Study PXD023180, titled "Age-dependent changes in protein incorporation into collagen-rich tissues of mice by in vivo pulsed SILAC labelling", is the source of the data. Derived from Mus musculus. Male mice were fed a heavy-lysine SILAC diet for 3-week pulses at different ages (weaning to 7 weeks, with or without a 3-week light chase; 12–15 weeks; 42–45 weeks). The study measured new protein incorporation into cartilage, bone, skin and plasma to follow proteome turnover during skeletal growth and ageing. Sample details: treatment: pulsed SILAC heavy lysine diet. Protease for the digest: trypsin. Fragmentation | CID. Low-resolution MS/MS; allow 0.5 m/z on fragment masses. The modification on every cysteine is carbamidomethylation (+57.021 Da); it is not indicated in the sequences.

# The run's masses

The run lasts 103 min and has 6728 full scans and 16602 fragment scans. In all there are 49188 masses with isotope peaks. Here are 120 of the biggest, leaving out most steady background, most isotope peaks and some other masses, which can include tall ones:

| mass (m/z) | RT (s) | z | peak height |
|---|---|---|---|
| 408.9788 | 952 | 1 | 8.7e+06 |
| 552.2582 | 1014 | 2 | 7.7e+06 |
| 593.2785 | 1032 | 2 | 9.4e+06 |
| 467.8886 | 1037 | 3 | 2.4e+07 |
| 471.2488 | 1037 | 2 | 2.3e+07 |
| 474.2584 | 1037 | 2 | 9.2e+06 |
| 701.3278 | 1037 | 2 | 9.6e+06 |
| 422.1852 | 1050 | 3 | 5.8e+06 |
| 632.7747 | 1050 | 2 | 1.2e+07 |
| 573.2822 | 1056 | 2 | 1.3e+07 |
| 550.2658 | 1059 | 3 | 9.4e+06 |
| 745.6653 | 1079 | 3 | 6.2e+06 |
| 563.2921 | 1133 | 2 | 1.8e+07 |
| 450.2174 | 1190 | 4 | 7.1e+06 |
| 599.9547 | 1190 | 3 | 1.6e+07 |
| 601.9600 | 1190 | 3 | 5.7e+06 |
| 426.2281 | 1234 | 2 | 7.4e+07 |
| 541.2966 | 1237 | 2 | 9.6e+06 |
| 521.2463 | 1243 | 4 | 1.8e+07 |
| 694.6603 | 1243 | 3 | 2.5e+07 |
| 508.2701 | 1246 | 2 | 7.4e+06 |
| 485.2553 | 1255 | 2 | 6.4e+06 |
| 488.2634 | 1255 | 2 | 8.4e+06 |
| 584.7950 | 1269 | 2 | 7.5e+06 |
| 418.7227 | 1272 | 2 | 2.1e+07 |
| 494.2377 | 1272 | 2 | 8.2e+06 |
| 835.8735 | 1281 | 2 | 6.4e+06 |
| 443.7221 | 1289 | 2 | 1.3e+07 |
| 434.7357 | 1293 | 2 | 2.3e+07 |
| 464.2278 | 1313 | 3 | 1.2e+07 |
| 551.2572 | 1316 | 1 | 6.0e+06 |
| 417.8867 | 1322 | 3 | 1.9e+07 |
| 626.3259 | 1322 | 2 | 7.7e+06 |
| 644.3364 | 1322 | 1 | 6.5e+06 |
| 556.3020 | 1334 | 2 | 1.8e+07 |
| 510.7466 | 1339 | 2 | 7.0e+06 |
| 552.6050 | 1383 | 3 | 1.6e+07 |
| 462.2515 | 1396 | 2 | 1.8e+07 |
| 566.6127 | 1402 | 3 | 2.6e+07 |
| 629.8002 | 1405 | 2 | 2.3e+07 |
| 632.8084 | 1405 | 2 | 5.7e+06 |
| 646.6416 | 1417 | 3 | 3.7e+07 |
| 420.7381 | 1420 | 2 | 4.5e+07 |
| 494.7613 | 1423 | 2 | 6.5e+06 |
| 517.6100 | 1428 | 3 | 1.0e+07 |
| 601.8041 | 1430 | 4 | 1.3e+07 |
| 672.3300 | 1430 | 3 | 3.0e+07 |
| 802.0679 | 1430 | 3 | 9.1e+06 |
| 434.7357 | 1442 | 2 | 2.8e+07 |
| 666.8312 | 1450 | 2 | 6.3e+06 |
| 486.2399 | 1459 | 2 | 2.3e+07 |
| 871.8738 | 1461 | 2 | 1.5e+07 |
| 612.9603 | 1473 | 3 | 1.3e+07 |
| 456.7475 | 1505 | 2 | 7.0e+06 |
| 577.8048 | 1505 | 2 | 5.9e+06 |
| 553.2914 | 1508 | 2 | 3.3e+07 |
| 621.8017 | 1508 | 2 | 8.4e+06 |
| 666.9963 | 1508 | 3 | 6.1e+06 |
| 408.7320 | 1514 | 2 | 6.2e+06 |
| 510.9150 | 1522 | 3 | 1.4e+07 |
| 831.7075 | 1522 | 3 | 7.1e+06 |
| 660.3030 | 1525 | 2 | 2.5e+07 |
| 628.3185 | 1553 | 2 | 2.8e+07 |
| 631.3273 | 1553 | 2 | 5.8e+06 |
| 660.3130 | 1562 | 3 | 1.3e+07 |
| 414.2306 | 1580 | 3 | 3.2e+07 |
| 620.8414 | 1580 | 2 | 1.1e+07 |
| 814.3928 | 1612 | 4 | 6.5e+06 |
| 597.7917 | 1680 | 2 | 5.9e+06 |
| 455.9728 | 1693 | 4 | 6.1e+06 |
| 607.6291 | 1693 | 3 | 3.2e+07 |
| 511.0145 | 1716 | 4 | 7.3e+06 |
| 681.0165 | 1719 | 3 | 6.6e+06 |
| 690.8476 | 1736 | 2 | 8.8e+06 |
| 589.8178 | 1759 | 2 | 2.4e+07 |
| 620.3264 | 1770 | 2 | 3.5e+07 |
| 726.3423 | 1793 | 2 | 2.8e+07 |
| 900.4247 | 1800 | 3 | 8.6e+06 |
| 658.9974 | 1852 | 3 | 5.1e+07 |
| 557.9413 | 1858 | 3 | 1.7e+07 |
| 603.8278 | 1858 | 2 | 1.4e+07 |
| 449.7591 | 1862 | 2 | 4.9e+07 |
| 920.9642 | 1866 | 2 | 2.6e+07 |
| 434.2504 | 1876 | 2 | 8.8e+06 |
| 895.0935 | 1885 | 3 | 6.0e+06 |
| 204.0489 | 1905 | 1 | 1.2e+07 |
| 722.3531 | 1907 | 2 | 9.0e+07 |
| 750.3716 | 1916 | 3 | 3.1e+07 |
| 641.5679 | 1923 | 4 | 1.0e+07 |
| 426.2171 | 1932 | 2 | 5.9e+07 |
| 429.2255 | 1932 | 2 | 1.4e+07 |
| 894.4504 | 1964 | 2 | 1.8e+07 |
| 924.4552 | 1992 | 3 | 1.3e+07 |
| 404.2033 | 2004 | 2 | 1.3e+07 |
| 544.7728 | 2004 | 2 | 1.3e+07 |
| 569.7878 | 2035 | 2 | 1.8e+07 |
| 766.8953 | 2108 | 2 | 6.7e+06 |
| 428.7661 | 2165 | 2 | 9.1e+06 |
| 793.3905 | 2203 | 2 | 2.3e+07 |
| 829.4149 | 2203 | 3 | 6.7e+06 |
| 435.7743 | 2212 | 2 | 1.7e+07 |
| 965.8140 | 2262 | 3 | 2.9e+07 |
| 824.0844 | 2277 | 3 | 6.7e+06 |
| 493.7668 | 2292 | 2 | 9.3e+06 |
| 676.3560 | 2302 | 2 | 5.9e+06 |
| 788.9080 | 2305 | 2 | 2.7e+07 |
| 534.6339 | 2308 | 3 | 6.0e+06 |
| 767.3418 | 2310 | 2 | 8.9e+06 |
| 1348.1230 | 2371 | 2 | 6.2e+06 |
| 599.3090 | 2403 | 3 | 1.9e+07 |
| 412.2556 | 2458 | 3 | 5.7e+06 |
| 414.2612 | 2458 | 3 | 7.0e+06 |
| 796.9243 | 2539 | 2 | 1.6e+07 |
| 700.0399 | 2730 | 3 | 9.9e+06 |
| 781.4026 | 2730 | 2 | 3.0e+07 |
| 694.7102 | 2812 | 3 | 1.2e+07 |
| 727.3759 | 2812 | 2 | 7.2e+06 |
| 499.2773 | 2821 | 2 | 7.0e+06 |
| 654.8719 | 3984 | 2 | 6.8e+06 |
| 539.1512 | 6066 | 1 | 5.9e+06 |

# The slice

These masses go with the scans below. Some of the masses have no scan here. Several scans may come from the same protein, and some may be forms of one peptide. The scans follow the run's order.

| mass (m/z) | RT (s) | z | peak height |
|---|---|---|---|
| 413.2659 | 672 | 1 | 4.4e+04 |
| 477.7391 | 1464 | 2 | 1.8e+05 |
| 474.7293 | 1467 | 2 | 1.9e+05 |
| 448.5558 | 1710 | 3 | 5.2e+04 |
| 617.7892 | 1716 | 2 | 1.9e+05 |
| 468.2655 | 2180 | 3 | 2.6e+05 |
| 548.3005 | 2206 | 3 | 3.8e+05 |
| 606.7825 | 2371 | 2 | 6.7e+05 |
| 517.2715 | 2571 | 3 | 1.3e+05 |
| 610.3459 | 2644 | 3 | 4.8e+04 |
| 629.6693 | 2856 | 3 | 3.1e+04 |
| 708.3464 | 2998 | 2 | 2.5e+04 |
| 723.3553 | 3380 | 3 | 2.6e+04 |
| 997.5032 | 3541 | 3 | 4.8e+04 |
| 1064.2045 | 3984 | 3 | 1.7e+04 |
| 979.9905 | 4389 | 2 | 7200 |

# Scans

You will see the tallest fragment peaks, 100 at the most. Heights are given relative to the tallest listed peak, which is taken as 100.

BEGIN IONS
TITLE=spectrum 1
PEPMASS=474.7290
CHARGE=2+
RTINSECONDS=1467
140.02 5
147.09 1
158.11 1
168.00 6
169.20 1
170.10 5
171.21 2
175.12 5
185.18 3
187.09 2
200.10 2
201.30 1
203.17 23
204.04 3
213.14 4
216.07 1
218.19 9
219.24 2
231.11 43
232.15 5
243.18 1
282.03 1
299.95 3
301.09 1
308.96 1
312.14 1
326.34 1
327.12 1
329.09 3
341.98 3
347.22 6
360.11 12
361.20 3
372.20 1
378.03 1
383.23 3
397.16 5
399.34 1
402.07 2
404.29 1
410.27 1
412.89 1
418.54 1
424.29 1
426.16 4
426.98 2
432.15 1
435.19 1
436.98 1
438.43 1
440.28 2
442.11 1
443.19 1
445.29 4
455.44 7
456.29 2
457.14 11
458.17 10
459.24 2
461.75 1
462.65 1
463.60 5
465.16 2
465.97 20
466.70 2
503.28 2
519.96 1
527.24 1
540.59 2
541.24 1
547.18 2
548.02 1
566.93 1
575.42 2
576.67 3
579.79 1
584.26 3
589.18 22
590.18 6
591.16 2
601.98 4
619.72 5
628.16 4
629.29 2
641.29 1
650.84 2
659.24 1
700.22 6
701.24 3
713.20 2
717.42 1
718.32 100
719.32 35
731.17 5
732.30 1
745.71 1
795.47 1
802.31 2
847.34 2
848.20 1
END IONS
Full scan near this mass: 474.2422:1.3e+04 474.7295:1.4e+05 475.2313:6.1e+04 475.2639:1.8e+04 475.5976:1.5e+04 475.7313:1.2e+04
Call: TEELEEAK
Conf.: 99%
What each peak is: a2 (203.17), b2-H2O (213.14), y2 (218.19), b2 (231.11), y3-H2O (329.09), b3-H2O (341.98), y3 (347.22), b3 (360.11), b3 isotope (361.20), precursor-H2O++ (465.97), b5-H2O (584.26), y5 (589.18), y5 isotope (590.18), y6 (718.32), y6 isotope (719.32), b6 (731.17), b6 isotope (732.30), y7 (847.34), y7 isotope (848.20)

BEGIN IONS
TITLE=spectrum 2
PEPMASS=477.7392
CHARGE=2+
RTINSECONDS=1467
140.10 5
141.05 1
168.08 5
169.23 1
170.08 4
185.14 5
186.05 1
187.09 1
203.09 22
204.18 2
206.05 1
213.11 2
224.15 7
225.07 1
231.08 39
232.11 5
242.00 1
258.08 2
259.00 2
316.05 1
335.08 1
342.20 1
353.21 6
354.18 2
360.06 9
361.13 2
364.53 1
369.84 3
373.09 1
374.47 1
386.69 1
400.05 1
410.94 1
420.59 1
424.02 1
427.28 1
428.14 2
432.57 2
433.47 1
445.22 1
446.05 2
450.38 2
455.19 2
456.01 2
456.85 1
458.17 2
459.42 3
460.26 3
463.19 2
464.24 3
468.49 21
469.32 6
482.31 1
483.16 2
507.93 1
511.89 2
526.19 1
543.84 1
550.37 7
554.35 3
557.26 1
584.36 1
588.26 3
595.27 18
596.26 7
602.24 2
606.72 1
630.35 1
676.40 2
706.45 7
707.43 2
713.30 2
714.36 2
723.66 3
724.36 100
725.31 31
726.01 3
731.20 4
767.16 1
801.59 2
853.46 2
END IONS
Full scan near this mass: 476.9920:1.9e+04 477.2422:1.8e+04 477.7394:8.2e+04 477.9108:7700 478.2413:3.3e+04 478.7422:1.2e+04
Against scan 1, this peptide measures about 6.02 Da heavier. Recurring here: scan 1's b2, b3 and b6. Shifted by that mass: that scan's y2 to 224.15, y3 to 353.21, y5 to 595.27, y6 to 724.36.
Call: TEELEEAK[+6.0201]
Conf.: 99%
What each peak is: a2 (203.09), b2-H2O (213.11), y2 (224.15), b2 (231.08), y3 (353.21), b3 (360.06), b3 isotope (361.13), y4-H2O (464.24), precursor-H2O++ (468.49), y5 (595.27), y5 isotope (596.26), y6-H2O (706.45), y6-H2O isotope (707.43), y6 (724.36), y6 isotope (725.31), b6 (731.20)

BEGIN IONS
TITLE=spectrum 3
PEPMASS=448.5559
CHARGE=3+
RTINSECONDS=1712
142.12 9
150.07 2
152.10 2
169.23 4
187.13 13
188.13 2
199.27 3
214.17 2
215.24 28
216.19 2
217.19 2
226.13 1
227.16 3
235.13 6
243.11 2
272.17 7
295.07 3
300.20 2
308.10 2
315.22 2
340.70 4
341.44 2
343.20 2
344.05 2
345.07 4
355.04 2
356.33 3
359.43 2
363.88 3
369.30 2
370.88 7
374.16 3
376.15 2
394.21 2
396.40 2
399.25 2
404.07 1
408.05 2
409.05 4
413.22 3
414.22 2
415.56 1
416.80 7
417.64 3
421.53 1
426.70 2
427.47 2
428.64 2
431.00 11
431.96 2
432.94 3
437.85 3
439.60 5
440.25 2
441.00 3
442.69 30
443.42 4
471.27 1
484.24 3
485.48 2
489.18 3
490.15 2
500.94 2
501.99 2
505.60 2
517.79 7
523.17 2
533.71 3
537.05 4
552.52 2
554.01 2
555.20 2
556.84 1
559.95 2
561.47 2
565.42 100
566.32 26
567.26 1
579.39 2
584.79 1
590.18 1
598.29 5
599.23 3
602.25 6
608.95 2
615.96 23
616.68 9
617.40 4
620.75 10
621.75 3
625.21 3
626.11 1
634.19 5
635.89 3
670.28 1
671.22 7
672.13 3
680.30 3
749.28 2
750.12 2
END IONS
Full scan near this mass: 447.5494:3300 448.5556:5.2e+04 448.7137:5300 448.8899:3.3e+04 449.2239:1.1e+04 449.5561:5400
Call: LTGAVMHYGNM[+15.9949]K[+6.0201]
Conf.: 90%
What each peak is: a2 (187.13), b2 (215.24), b3 (272.17), y10++ (565.42), y11++ (615.96)

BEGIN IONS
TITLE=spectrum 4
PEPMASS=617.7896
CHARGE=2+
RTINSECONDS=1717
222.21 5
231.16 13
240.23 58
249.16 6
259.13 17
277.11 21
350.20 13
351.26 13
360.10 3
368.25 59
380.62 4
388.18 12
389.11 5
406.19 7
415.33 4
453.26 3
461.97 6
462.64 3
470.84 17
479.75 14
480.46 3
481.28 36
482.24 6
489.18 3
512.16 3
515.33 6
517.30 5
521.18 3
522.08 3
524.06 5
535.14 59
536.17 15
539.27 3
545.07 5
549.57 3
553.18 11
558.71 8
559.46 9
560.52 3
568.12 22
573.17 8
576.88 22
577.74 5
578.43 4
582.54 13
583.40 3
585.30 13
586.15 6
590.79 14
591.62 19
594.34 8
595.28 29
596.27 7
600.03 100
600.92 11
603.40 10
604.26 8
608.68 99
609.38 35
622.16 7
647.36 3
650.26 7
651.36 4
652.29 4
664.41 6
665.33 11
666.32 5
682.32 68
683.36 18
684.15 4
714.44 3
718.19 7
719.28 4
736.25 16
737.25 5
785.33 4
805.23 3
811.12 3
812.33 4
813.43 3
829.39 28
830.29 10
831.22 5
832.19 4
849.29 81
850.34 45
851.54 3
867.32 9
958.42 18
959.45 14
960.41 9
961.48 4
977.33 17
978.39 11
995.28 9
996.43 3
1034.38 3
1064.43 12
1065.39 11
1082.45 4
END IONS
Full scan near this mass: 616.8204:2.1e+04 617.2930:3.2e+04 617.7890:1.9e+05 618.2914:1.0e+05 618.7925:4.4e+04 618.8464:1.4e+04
Call: EFEM[+15.9949]SNLQSK[+6.0201]
Conf.: 99%
What each peak is: y2-H2O (222.21), y2 (240.23), a2 (249.16), b2-H2O (259.13), b2 (277.11), y3-H2O (350.20), y3-NH3 (351.26), y3 (368.25), b3-H2O (388.18), y8++ (479.75), y4 (481.28), y4 isotope (482.24), b4-H2O (535.14), b4-H2O isotope (536.17), b4 (553.18), y5 (595.28), y5 isotope (596.27), precursor-H2O++ (608.68), b5-H2O (622.16), y6-H2O (664.41), y6-NH3 (665.33), y6-NH3 isotope (666.32), y6 (682.32), y6 isotope (683.36), b6-H2O (736.25), y7-NH3 (812.33), y7 (829.39), y7 isotope (830.29), b7-H2O (849.29), b7-H2O isotope (850.34), b7 (867.32), y8 (958.42), y8 isotope (959.45), b8-H2O (977.33), b8 (995.28), b8 isotope (996.43), b9-H2O (1064.43), b9 (1082.45)

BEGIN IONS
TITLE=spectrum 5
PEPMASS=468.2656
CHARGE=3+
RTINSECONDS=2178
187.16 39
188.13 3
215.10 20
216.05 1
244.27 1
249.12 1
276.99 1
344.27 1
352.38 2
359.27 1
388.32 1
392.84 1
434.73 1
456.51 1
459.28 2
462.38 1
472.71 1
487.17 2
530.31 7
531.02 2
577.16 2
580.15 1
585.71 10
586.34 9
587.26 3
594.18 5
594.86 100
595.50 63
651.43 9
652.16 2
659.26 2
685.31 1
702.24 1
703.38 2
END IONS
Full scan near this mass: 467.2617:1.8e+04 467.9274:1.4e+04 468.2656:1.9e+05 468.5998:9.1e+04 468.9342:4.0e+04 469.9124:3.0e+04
Call: TLEDQLSEVK[+6.0201]TK[+6.0201]
Conf.: 99%
What each peak is: a2 (187.16), b2 (215.10), b4 (459.28), y9++ (530.31), y10-H2O++ (585.71), b5 (587.26), y10++ (594.86), y11++ (651.43)

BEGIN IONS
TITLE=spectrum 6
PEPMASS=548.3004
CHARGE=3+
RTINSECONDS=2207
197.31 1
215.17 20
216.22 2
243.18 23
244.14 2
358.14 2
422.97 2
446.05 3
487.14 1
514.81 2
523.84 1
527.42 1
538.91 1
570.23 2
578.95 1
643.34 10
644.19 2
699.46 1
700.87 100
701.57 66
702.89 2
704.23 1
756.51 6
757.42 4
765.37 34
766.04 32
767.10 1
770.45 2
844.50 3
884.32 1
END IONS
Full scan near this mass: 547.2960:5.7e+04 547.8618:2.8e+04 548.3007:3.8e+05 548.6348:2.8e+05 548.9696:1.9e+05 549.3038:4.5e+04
Call: IEDEQALGMQLQK[+6.0201]K[+6.0201]
Conf.: 90%
What each peak is: a2 (215.17), b2 (243.18), y11++ (643.34), y12++ (700.87), y13-H2O++ (756.51), y13++ (765.37), y7 (844.50)

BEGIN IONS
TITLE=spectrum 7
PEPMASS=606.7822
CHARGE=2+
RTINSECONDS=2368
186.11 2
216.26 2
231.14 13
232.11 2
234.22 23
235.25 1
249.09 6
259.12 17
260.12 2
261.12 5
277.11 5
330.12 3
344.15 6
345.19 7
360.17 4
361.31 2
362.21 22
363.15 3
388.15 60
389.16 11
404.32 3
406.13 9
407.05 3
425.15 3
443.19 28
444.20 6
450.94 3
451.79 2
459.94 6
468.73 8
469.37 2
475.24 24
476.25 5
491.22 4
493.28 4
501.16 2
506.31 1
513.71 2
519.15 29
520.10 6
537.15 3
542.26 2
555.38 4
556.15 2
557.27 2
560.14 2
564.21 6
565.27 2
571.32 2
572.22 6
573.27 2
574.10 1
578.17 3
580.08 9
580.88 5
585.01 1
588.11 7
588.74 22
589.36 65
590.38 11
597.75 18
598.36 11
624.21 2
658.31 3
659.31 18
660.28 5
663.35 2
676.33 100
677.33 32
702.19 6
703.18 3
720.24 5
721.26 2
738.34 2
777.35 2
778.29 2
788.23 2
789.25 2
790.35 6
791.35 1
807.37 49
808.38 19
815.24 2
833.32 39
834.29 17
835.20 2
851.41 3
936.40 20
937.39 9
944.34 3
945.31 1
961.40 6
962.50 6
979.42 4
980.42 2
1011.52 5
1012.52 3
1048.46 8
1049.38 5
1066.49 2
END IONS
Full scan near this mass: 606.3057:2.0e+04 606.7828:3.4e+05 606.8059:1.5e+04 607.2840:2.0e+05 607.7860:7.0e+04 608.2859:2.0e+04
Against scan 4, the neutral mass is about 22.01 Da lighter. The peaks in common include that scan's b2. Moved by the same mass, divided by the ion's charge: that scan's y7 to 807.37, y8 to 936.40, y8++ to 468.73.
Call: EFEMSNLQSK
Conf.: 99%
What each peak is: y2 (234.22), a2 (249.09), b2-H2O (259.12), b2 (277.11), y3-H2O (344.15), y3-NH3 (345.19), y3 (362.21), y3 isotope (363.15), b3-H2O (388.15), b3-H2O isotope (389.16), b3 (406.13), b3 isotope (407.05), y8++ (468.73), y4 (475.24), y4 isotope (476.25), b4-H2O (519.15), b4-H2O isotope (520.10), b4 (537.15), y5 (589.36), y5 isotope (590.38), precursor-H2O++ (597.75), b5 (624.21), y6-H2O (658.31), y6-NH3 (659.31), y6-NH3 isotope (660.28), y6 (676.33), y6 isotope (677.33), b6-H2O (720.24), y7-NH3 (790.35), y7-NH3 isotope (791.35), y7 (807.37), y7 isotope (808.38), b7-H2O (833.32), b7 (851.41), y8 (936.40), y8 isotope (937.39), b8-H2O (961.40), b8 (979.42), b8 isotope (980.42), b9-H2O (1048.46)

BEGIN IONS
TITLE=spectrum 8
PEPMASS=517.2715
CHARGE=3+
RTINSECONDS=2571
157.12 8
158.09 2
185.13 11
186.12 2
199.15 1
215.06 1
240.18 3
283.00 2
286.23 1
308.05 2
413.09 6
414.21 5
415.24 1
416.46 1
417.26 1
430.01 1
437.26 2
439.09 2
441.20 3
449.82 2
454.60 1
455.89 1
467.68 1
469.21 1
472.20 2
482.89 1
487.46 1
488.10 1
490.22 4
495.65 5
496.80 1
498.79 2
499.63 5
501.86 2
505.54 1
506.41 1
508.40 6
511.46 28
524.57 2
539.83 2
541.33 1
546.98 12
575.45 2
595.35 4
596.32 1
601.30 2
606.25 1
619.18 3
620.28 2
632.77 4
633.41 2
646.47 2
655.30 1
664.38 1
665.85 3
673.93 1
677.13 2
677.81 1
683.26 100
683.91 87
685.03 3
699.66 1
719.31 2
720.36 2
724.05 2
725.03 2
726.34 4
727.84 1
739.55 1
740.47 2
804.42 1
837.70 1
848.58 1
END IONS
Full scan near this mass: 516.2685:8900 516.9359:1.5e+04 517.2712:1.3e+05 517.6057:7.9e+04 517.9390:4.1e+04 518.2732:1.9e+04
Call: AITDAAMM[+15.9949]AEELK[+6.0201]K[+6.0201]
Conf.: 35%
Also possible: AITDAAM[+15.9949]MAEELK[+6.0201]K[+6.0201] (10%)
Same sequence; the site is what is uncertain.
What each peak is, assuming the first: a2 (157.12), b2 (185.13), y12++ (683.26)

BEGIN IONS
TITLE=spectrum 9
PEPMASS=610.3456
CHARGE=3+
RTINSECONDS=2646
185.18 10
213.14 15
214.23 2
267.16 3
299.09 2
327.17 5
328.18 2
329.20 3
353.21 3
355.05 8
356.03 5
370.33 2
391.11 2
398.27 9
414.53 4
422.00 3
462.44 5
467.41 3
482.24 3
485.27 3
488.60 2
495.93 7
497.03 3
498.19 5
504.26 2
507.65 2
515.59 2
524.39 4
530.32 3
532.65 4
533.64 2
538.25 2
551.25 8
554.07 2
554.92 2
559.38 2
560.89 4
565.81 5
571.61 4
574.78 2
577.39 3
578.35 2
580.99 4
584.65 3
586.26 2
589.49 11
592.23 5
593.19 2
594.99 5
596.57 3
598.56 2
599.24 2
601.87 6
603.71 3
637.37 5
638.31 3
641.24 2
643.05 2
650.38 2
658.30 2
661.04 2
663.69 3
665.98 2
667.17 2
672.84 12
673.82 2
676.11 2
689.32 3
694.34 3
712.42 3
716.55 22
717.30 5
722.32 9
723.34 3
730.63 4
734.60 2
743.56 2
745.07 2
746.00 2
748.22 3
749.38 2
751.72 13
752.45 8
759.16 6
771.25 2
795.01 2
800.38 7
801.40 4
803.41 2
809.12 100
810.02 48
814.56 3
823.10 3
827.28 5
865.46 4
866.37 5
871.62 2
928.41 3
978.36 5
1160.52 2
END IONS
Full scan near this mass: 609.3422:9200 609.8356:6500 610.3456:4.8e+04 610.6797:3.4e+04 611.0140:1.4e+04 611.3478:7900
Call: VLNASAIPEGQFIDSK[+6.0201]K[+6.0201]
Conf.: 99%
What each peak is: a2 (185.18), b2 (213.14), b3 (327.17), b4 (398.27), b5 (485.27), y11++ (637.37), y12++ (672.84), y13++ (716.55), y14++ (751.72), y15++ (809.12), y10 (1160.52)

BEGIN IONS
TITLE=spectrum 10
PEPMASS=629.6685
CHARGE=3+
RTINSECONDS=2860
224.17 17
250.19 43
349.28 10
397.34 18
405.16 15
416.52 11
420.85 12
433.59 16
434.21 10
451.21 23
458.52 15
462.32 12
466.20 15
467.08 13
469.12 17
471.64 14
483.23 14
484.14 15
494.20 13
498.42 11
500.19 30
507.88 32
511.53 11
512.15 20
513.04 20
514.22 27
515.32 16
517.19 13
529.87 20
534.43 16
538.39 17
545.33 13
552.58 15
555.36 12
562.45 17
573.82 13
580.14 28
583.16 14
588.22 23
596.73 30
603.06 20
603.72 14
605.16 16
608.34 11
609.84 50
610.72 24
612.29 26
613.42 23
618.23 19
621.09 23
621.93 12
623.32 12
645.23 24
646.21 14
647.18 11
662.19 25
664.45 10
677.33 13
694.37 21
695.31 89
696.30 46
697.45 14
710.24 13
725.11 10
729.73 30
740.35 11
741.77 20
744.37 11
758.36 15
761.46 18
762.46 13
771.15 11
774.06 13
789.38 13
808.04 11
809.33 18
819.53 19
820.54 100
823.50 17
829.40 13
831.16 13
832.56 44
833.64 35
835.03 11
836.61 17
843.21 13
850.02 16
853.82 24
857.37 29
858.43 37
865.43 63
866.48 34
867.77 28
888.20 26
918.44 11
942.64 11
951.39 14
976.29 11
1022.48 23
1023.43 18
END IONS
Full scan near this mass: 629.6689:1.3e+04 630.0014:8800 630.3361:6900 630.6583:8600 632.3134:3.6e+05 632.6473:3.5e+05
Call: VK[+6.0201]NLTEEMAGLDENIAK[+6.0201]
Conf.: 99%
What each peak is: y2 (224.17), y4 (451.21), y10++ (534.43), b11++ or y16+++ (596.73), y6 (695.31), y6 isotope (696.30), b7 (820.54), b15++ (832.56), y8 (865.43), y8 isotope (866.48), b8 (951.39), b9 (1022.48), b9 isotope (1023.43)

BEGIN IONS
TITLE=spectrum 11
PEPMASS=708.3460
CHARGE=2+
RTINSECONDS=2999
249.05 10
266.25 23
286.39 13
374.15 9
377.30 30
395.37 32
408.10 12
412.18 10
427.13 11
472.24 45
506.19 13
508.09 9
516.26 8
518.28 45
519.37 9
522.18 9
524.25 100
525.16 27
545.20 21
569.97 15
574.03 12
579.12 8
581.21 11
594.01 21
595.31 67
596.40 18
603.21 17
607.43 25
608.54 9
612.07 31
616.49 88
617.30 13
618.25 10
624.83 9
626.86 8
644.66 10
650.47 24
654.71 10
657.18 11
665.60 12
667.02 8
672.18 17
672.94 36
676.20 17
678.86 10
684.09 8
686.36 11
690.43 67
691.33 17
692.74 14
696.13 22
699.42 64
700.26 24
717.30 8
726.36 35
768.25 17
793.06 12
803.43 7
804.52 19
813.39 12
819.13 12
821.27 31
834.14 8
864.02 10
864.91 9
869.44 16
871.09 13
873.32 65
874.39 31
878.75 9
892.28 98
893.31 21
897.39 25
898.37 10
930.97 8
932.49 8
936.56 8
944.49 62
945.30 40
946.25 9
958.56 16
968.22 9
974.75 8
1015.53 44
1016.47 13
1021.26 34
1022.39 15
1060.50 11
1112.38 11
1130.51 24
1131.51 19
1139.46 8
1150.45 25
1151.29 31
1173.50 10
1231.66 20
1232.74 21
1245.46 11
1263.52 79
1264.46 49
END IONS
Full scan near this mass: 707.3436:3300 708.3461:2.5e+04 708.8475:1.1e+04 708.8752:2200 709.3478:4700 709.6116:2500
Call: AITDAAM[+15.9949]MAEELK[+6.0201]
Conf.: 99%
What each peak is: y2 (266.25), y3 (395.37), b5 (472.24), y4 (524.25), y5 (595.31), y5 isotope (596.40), y11++ (616.49), b7-H2O (672.18), y12++ (672.94), b7 (690.43), b7 isotope (691.33), precursor-H2O++ (699.42), y6 (726.36), b8-H2O (803.43), b8 (821.27), y7 (873.32), y7 isotope (874.39), b9 (892.28), b9 isotope (893.31), y8 (944.49), y8 isotope (945.30), y9 (1015.53), y9 isotope (1016.47), b10 (1021.26), b10 isotope (1022.39), y10 (1130.51), y10 isotope (1131.51), b11 (1150.45), y11 (1231.66), b12-H2O (1245.46), b12 (1263.52), b12 isotope (1264.46)

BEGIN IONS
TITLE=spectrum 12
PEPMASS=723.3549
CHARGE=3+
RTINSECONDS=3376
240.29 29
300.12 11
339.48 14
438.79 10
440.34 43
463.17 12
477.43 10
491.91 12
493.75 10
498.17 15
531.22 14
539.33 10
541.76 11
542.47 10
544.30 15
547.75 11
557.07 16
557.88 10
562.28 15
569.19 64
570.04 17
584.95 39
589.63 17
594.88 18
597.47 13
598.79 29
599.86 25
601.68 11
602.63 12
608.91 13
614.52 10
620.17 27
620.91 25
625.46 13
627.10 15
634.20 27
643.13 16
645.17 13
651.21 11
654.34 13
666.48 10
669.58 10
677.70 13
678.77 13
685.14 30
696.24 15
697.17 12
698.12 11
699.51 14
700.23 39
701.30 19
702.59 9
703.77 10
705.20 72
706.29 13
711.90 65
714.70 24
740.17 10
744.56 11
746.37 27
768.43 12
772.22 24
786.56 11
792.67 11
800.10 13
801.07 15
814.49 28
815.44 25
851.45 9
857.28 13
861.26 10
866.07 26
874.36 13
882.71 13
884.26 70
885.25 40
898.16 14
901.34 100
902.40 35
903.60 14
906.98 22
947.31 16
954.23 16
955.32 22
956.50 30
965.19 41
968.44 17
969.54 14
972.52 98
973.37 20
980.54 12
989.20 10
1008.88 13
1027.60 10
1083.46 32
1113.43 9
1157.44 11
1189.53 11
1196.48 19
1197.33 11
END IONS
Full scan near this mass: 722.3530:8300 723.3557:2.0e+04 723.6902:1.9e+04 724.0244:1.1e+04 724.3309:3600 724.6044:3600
Call: SELK[+6.0201]M[+15.9949]EIDDLASNMETVSK[+6.0201]
Conf.: 99%
What each peak is: y2 (240.29), y4 (440.34), b9++ (542.47), y5 (569.19), y5 isotope (570.04), b10++ (598.79), y6 (700.23), y6 isotope (701.30), y7 (814.49), y8 (901.34), y8 isotope (902.40), b17++ (965.19), b8 (968.44), y9 (972.52), y9 isotope (973.37), b9 (1083.46), b10 (1196.48), b10 isotope (1197.33)

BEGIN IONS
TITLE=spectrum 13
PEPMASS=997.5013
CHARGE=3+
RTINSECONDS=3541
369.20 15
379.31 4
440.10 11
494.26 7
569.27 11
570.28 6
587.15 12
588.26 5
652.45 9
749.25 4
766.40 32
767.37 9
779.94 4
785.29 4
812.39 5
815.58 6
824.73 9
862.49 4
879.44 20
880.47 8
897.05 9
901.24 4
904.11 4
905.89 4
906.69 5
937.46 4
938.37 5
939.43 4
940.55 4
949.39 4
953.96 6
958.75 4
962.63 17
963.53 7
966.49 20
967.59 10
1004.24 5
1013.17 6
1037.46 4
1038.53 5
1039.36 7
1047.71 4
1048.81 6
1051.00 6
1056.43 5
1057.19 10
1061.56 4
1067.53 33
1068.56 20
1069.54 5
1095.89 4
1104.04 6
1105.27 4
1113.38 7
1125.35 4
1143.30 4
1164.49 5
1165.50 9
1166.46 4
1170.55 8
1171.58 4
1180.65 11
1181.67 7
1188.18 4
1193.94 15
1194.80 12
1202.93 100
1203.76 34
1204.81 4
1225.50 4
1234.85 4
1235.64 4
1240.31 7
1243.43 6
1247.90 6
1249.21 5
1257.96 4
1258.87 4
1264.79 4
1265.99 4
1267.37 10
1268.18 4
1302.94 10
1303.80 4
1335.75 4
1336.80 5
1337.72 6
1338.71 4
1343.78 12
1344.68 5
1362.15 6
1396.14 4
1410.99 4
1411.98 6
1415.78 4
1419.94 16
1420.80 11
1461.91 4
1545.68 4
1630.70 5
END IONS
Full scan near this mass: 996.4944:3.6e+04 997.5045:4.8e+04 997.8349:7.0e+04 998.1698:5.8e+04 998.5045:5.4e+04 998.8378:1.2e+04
Call: EEQAEPDGTEVADK[+6.0201]AAYLTSLNSADLLK[+6.0201]
Conf.: 99%
What each peak is: y3 (379.31), b4-H2O (440.10), y4 (494.26), b5-H2O (569.27), b5 (587.15), b5 isotope (588.26), y6 (652.45), y7 (766.40), y7 isotope (767.37), b16++ (824.73), y8-NH3 (862.49), y8 (879.44), y8 isotope (880.47), b17-H2O++ (897.05), b17++ (905.89), b18++ (962.63), y9 (966.49), y9 isotope (967.59), b20++ (1056.43), y10 (1067.53), y10 isotope (1068.56), b22++ (1170.55), y11 (1180.65), y11 isotope (1181.67), y23++ (1202.93), b24++ (1249.21), y24++ (1267.37), y25++ (1302.94), y12 (1343.78), y12 isotope (1344.68), b27++ (1419.94), b16-NH3 (1630.70)

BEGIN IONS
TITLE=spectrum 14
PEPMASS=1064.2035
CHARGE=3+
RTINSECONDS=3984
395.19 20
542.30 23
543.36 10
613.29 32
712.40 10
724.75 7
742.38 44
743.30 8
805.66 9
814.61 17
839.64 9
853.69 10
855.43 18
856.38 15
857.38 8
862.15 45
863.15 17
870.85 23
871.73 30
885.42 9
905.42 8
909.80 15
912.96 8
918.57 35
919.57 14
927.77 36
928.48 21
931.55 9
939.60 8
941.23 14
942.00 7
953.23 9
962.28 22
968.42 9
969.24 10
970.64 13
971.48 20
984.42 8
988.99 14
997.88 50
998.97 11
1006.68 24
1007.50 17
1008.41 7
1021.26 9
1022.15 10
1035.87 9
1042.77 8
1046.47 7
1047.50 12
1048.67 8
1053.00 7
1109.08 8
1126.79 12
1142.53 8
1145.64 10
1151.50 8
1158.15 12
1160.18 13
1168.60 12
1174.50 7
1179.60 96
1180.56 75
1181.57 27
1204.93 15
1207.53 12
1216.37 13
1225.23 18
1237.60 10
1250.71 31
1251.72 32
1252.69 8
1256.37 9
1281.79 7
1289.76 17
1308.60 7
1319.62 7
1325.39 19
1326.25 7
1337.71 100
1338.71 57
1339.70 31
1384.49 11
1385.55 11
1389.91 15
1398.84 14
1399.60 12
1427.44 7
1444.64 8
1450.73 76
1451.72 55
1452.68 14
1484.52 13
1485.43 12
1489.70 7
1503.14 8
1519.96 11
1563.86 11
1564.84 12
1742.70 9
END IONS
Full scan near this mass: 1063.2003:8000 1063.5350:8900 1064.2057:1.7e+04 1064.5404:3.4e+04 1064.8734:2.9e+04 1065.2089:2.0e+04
Call: EEATSGK[+6.0201]M[+15.9949]QGTLEDQIISANPLLEAFGNAK[+6.0201]
Conf.: 99%
What each peak is: y4 (395.19), y5 (542.30), y5 isotope (543.36), y6 (613.29), y7 (742.38), y7 isotope (743.30), b15++ (814.61), y8 (855.43), b16-H2O++ (862.15), b16++ (870.85), b17-H2O++ (918.57), b17++ (927.77), y18++ or y9 (968.42), b9 (984.42), b19++ (1006.68), b11 (1142.53), b22++ or y22++ (1168.60), y11 (1179.60), y11 isotope (1180.56), b23++ (1225.23), b12-H2O (1237.60), y12 (1250.71), b24++ (1289.76), y24++ (1308.60), y13-H2O (1319.62), b25++ (1325.39), y13 (1337.71), y13 isotope (1338.71), b13 (1384.49), b13 isotope (1385.55), b26-H2O++ (1389.91), b26++ (1398.84), b27++ (1427.44), y14 (1450.73), y14 isotope (1451.72), b28++ (1484.52), b29++ (1519.96), y15 (1563.86), y15 isotope (1564.84)

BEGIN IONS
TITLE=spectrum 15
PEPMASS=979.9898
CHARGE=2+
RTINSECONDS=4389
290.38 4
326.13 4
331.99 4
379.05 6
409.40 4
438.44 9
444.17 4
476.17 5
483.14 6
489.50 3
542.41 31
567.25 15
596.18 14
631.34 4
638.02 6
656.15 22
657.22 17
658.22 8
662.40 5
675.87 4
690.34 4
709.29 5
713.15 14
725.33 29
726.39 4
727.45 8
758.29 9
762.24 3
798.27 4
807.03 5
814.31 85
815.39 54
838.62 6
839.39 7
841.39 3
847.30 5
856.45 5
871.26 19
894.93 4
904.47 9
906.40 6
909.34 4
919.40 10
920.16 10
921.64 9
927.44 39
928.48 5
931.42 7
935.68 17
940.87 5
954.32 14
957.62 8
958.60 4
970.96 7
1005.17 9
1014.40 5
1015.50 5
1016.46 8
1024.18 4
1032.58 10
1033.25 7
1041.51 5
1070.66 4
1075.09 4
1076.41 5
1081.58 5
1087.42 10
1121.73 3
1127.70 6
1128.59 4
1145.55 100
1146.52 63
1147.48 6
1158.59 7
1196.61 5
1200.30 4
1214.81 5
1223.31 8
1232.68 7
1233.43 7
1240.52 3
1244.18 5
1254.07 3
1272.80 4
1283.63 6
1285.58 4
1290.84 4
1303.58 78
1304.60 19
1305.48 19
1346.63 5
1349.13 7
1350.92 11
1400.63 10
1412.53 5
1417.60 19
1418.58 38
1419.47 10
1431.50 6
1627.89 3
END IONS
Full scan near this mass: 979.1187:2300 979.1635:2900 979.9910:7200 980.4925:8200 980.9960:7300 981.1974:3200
Call: M[+15.9949]QGTLEDQIISANPLLEA
Conf.: 99%
What each peak is: y3 (331.99), y5 (542.41), y6 (656.15), y7-H2O (709.29), y7 (727.45), y8 (814.31), y8 isotope (815.39), b8 (919.40), y9 (927.44), y9 isotope (928.48), b9-H2O (1014.40), b9 (1032.58), b10 (1145.55), b10 isotope (1146.52), b11 (1232.68), y12 (1283.63), b12-H2O (1285.58), b12 (1303.58), b12 isotope (1304.60), b13-NH3 (1400.63), y13 (1412.53), b13 (1417.60), b15 (1627.89)

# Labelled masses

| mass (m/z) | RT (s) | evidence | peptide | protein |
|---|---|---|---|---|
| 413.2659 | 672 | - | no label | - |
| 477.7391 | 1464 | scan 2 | TEELEEAK[+6.0201] | Myh4 (or a close relative) |
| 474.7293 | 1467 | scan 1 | TEELEEAK | Myh4 (or a close relative) |
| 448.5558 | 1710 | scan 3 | LTGAVMHYGNM[+15.9949]K[+6.0201] | Myh4 (or a close relative) |
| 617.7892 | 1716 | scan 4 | EFEM[+15.9949]SNLQSK[+6.0201] | Myh4 (or a close relative) |
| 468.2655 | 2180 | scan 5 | TLEDQLSEVK[+6.0201]TK[+6.0201] | Myh4 |
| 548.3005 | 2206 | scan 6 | IEDEQALGMQLQK[+6.0201]K[+6.0201] | Myh4 (or a close relative) |
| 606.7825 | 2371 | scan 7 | EFEMSNLQSK | Myh4 (or a close relative) |
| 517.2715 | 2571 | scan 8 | AITDAAMM[+15.9949]AEELK[+6.0201]K[+6.0201] (only a guess) | Myh4 (or a close relative), if the peptide is right |
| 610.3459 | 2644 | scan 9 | VLNASAIPEGQFIDSK[+6.0201]K[+6.0201] | Myh4 (or a close relative) |
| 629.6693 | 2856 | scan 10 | VK[+6.0201]NLTEEMAGLDENIAK[+6.0201] | Myh4 (or a close relative) |
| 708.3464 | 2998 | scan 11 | AITDAAM[+15.9949]MAEELK[+6.0201] | Myh4 (or a close relative) |
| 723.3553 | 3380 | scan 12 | SELK[+6.0201]M[+15.9949]EIDDLASNMETVSK[+6.0201] | Myh4 |
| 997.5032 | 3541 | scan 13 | EEQAEPDGTEVADK[+6.0201]AAYLTSLNSADLLK[+6.0201] | Myh4 |
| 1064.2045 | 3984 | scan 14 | EEATSGK[+6.0201]M[+15.9949]QGTLEDQIISANPLLEAFGNAK[+6.0201] | Myh4 (or a close relative) |
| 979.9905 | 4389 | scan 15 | M[+15.9949]QGTLEDQIISANPLLEA | Myh4 (or a close relative) |

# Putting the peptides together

- Scans 1, 2, 3, 4, 5, 6, 7, 9, 10, 11, 12, 13, 14 and 15: 12 peptides of Myosin-4 (Myh4, Q5SX39). These scans cover residues 208-237, 355-366, 373-400, 728-744, 979-995, 1088-1111, 1226-1244, 1255-1266, 1387-1394 and 1762-1774 of its 1939 residues. 9 of the peptides could also come from a close relative. Scan 8 may belong here too.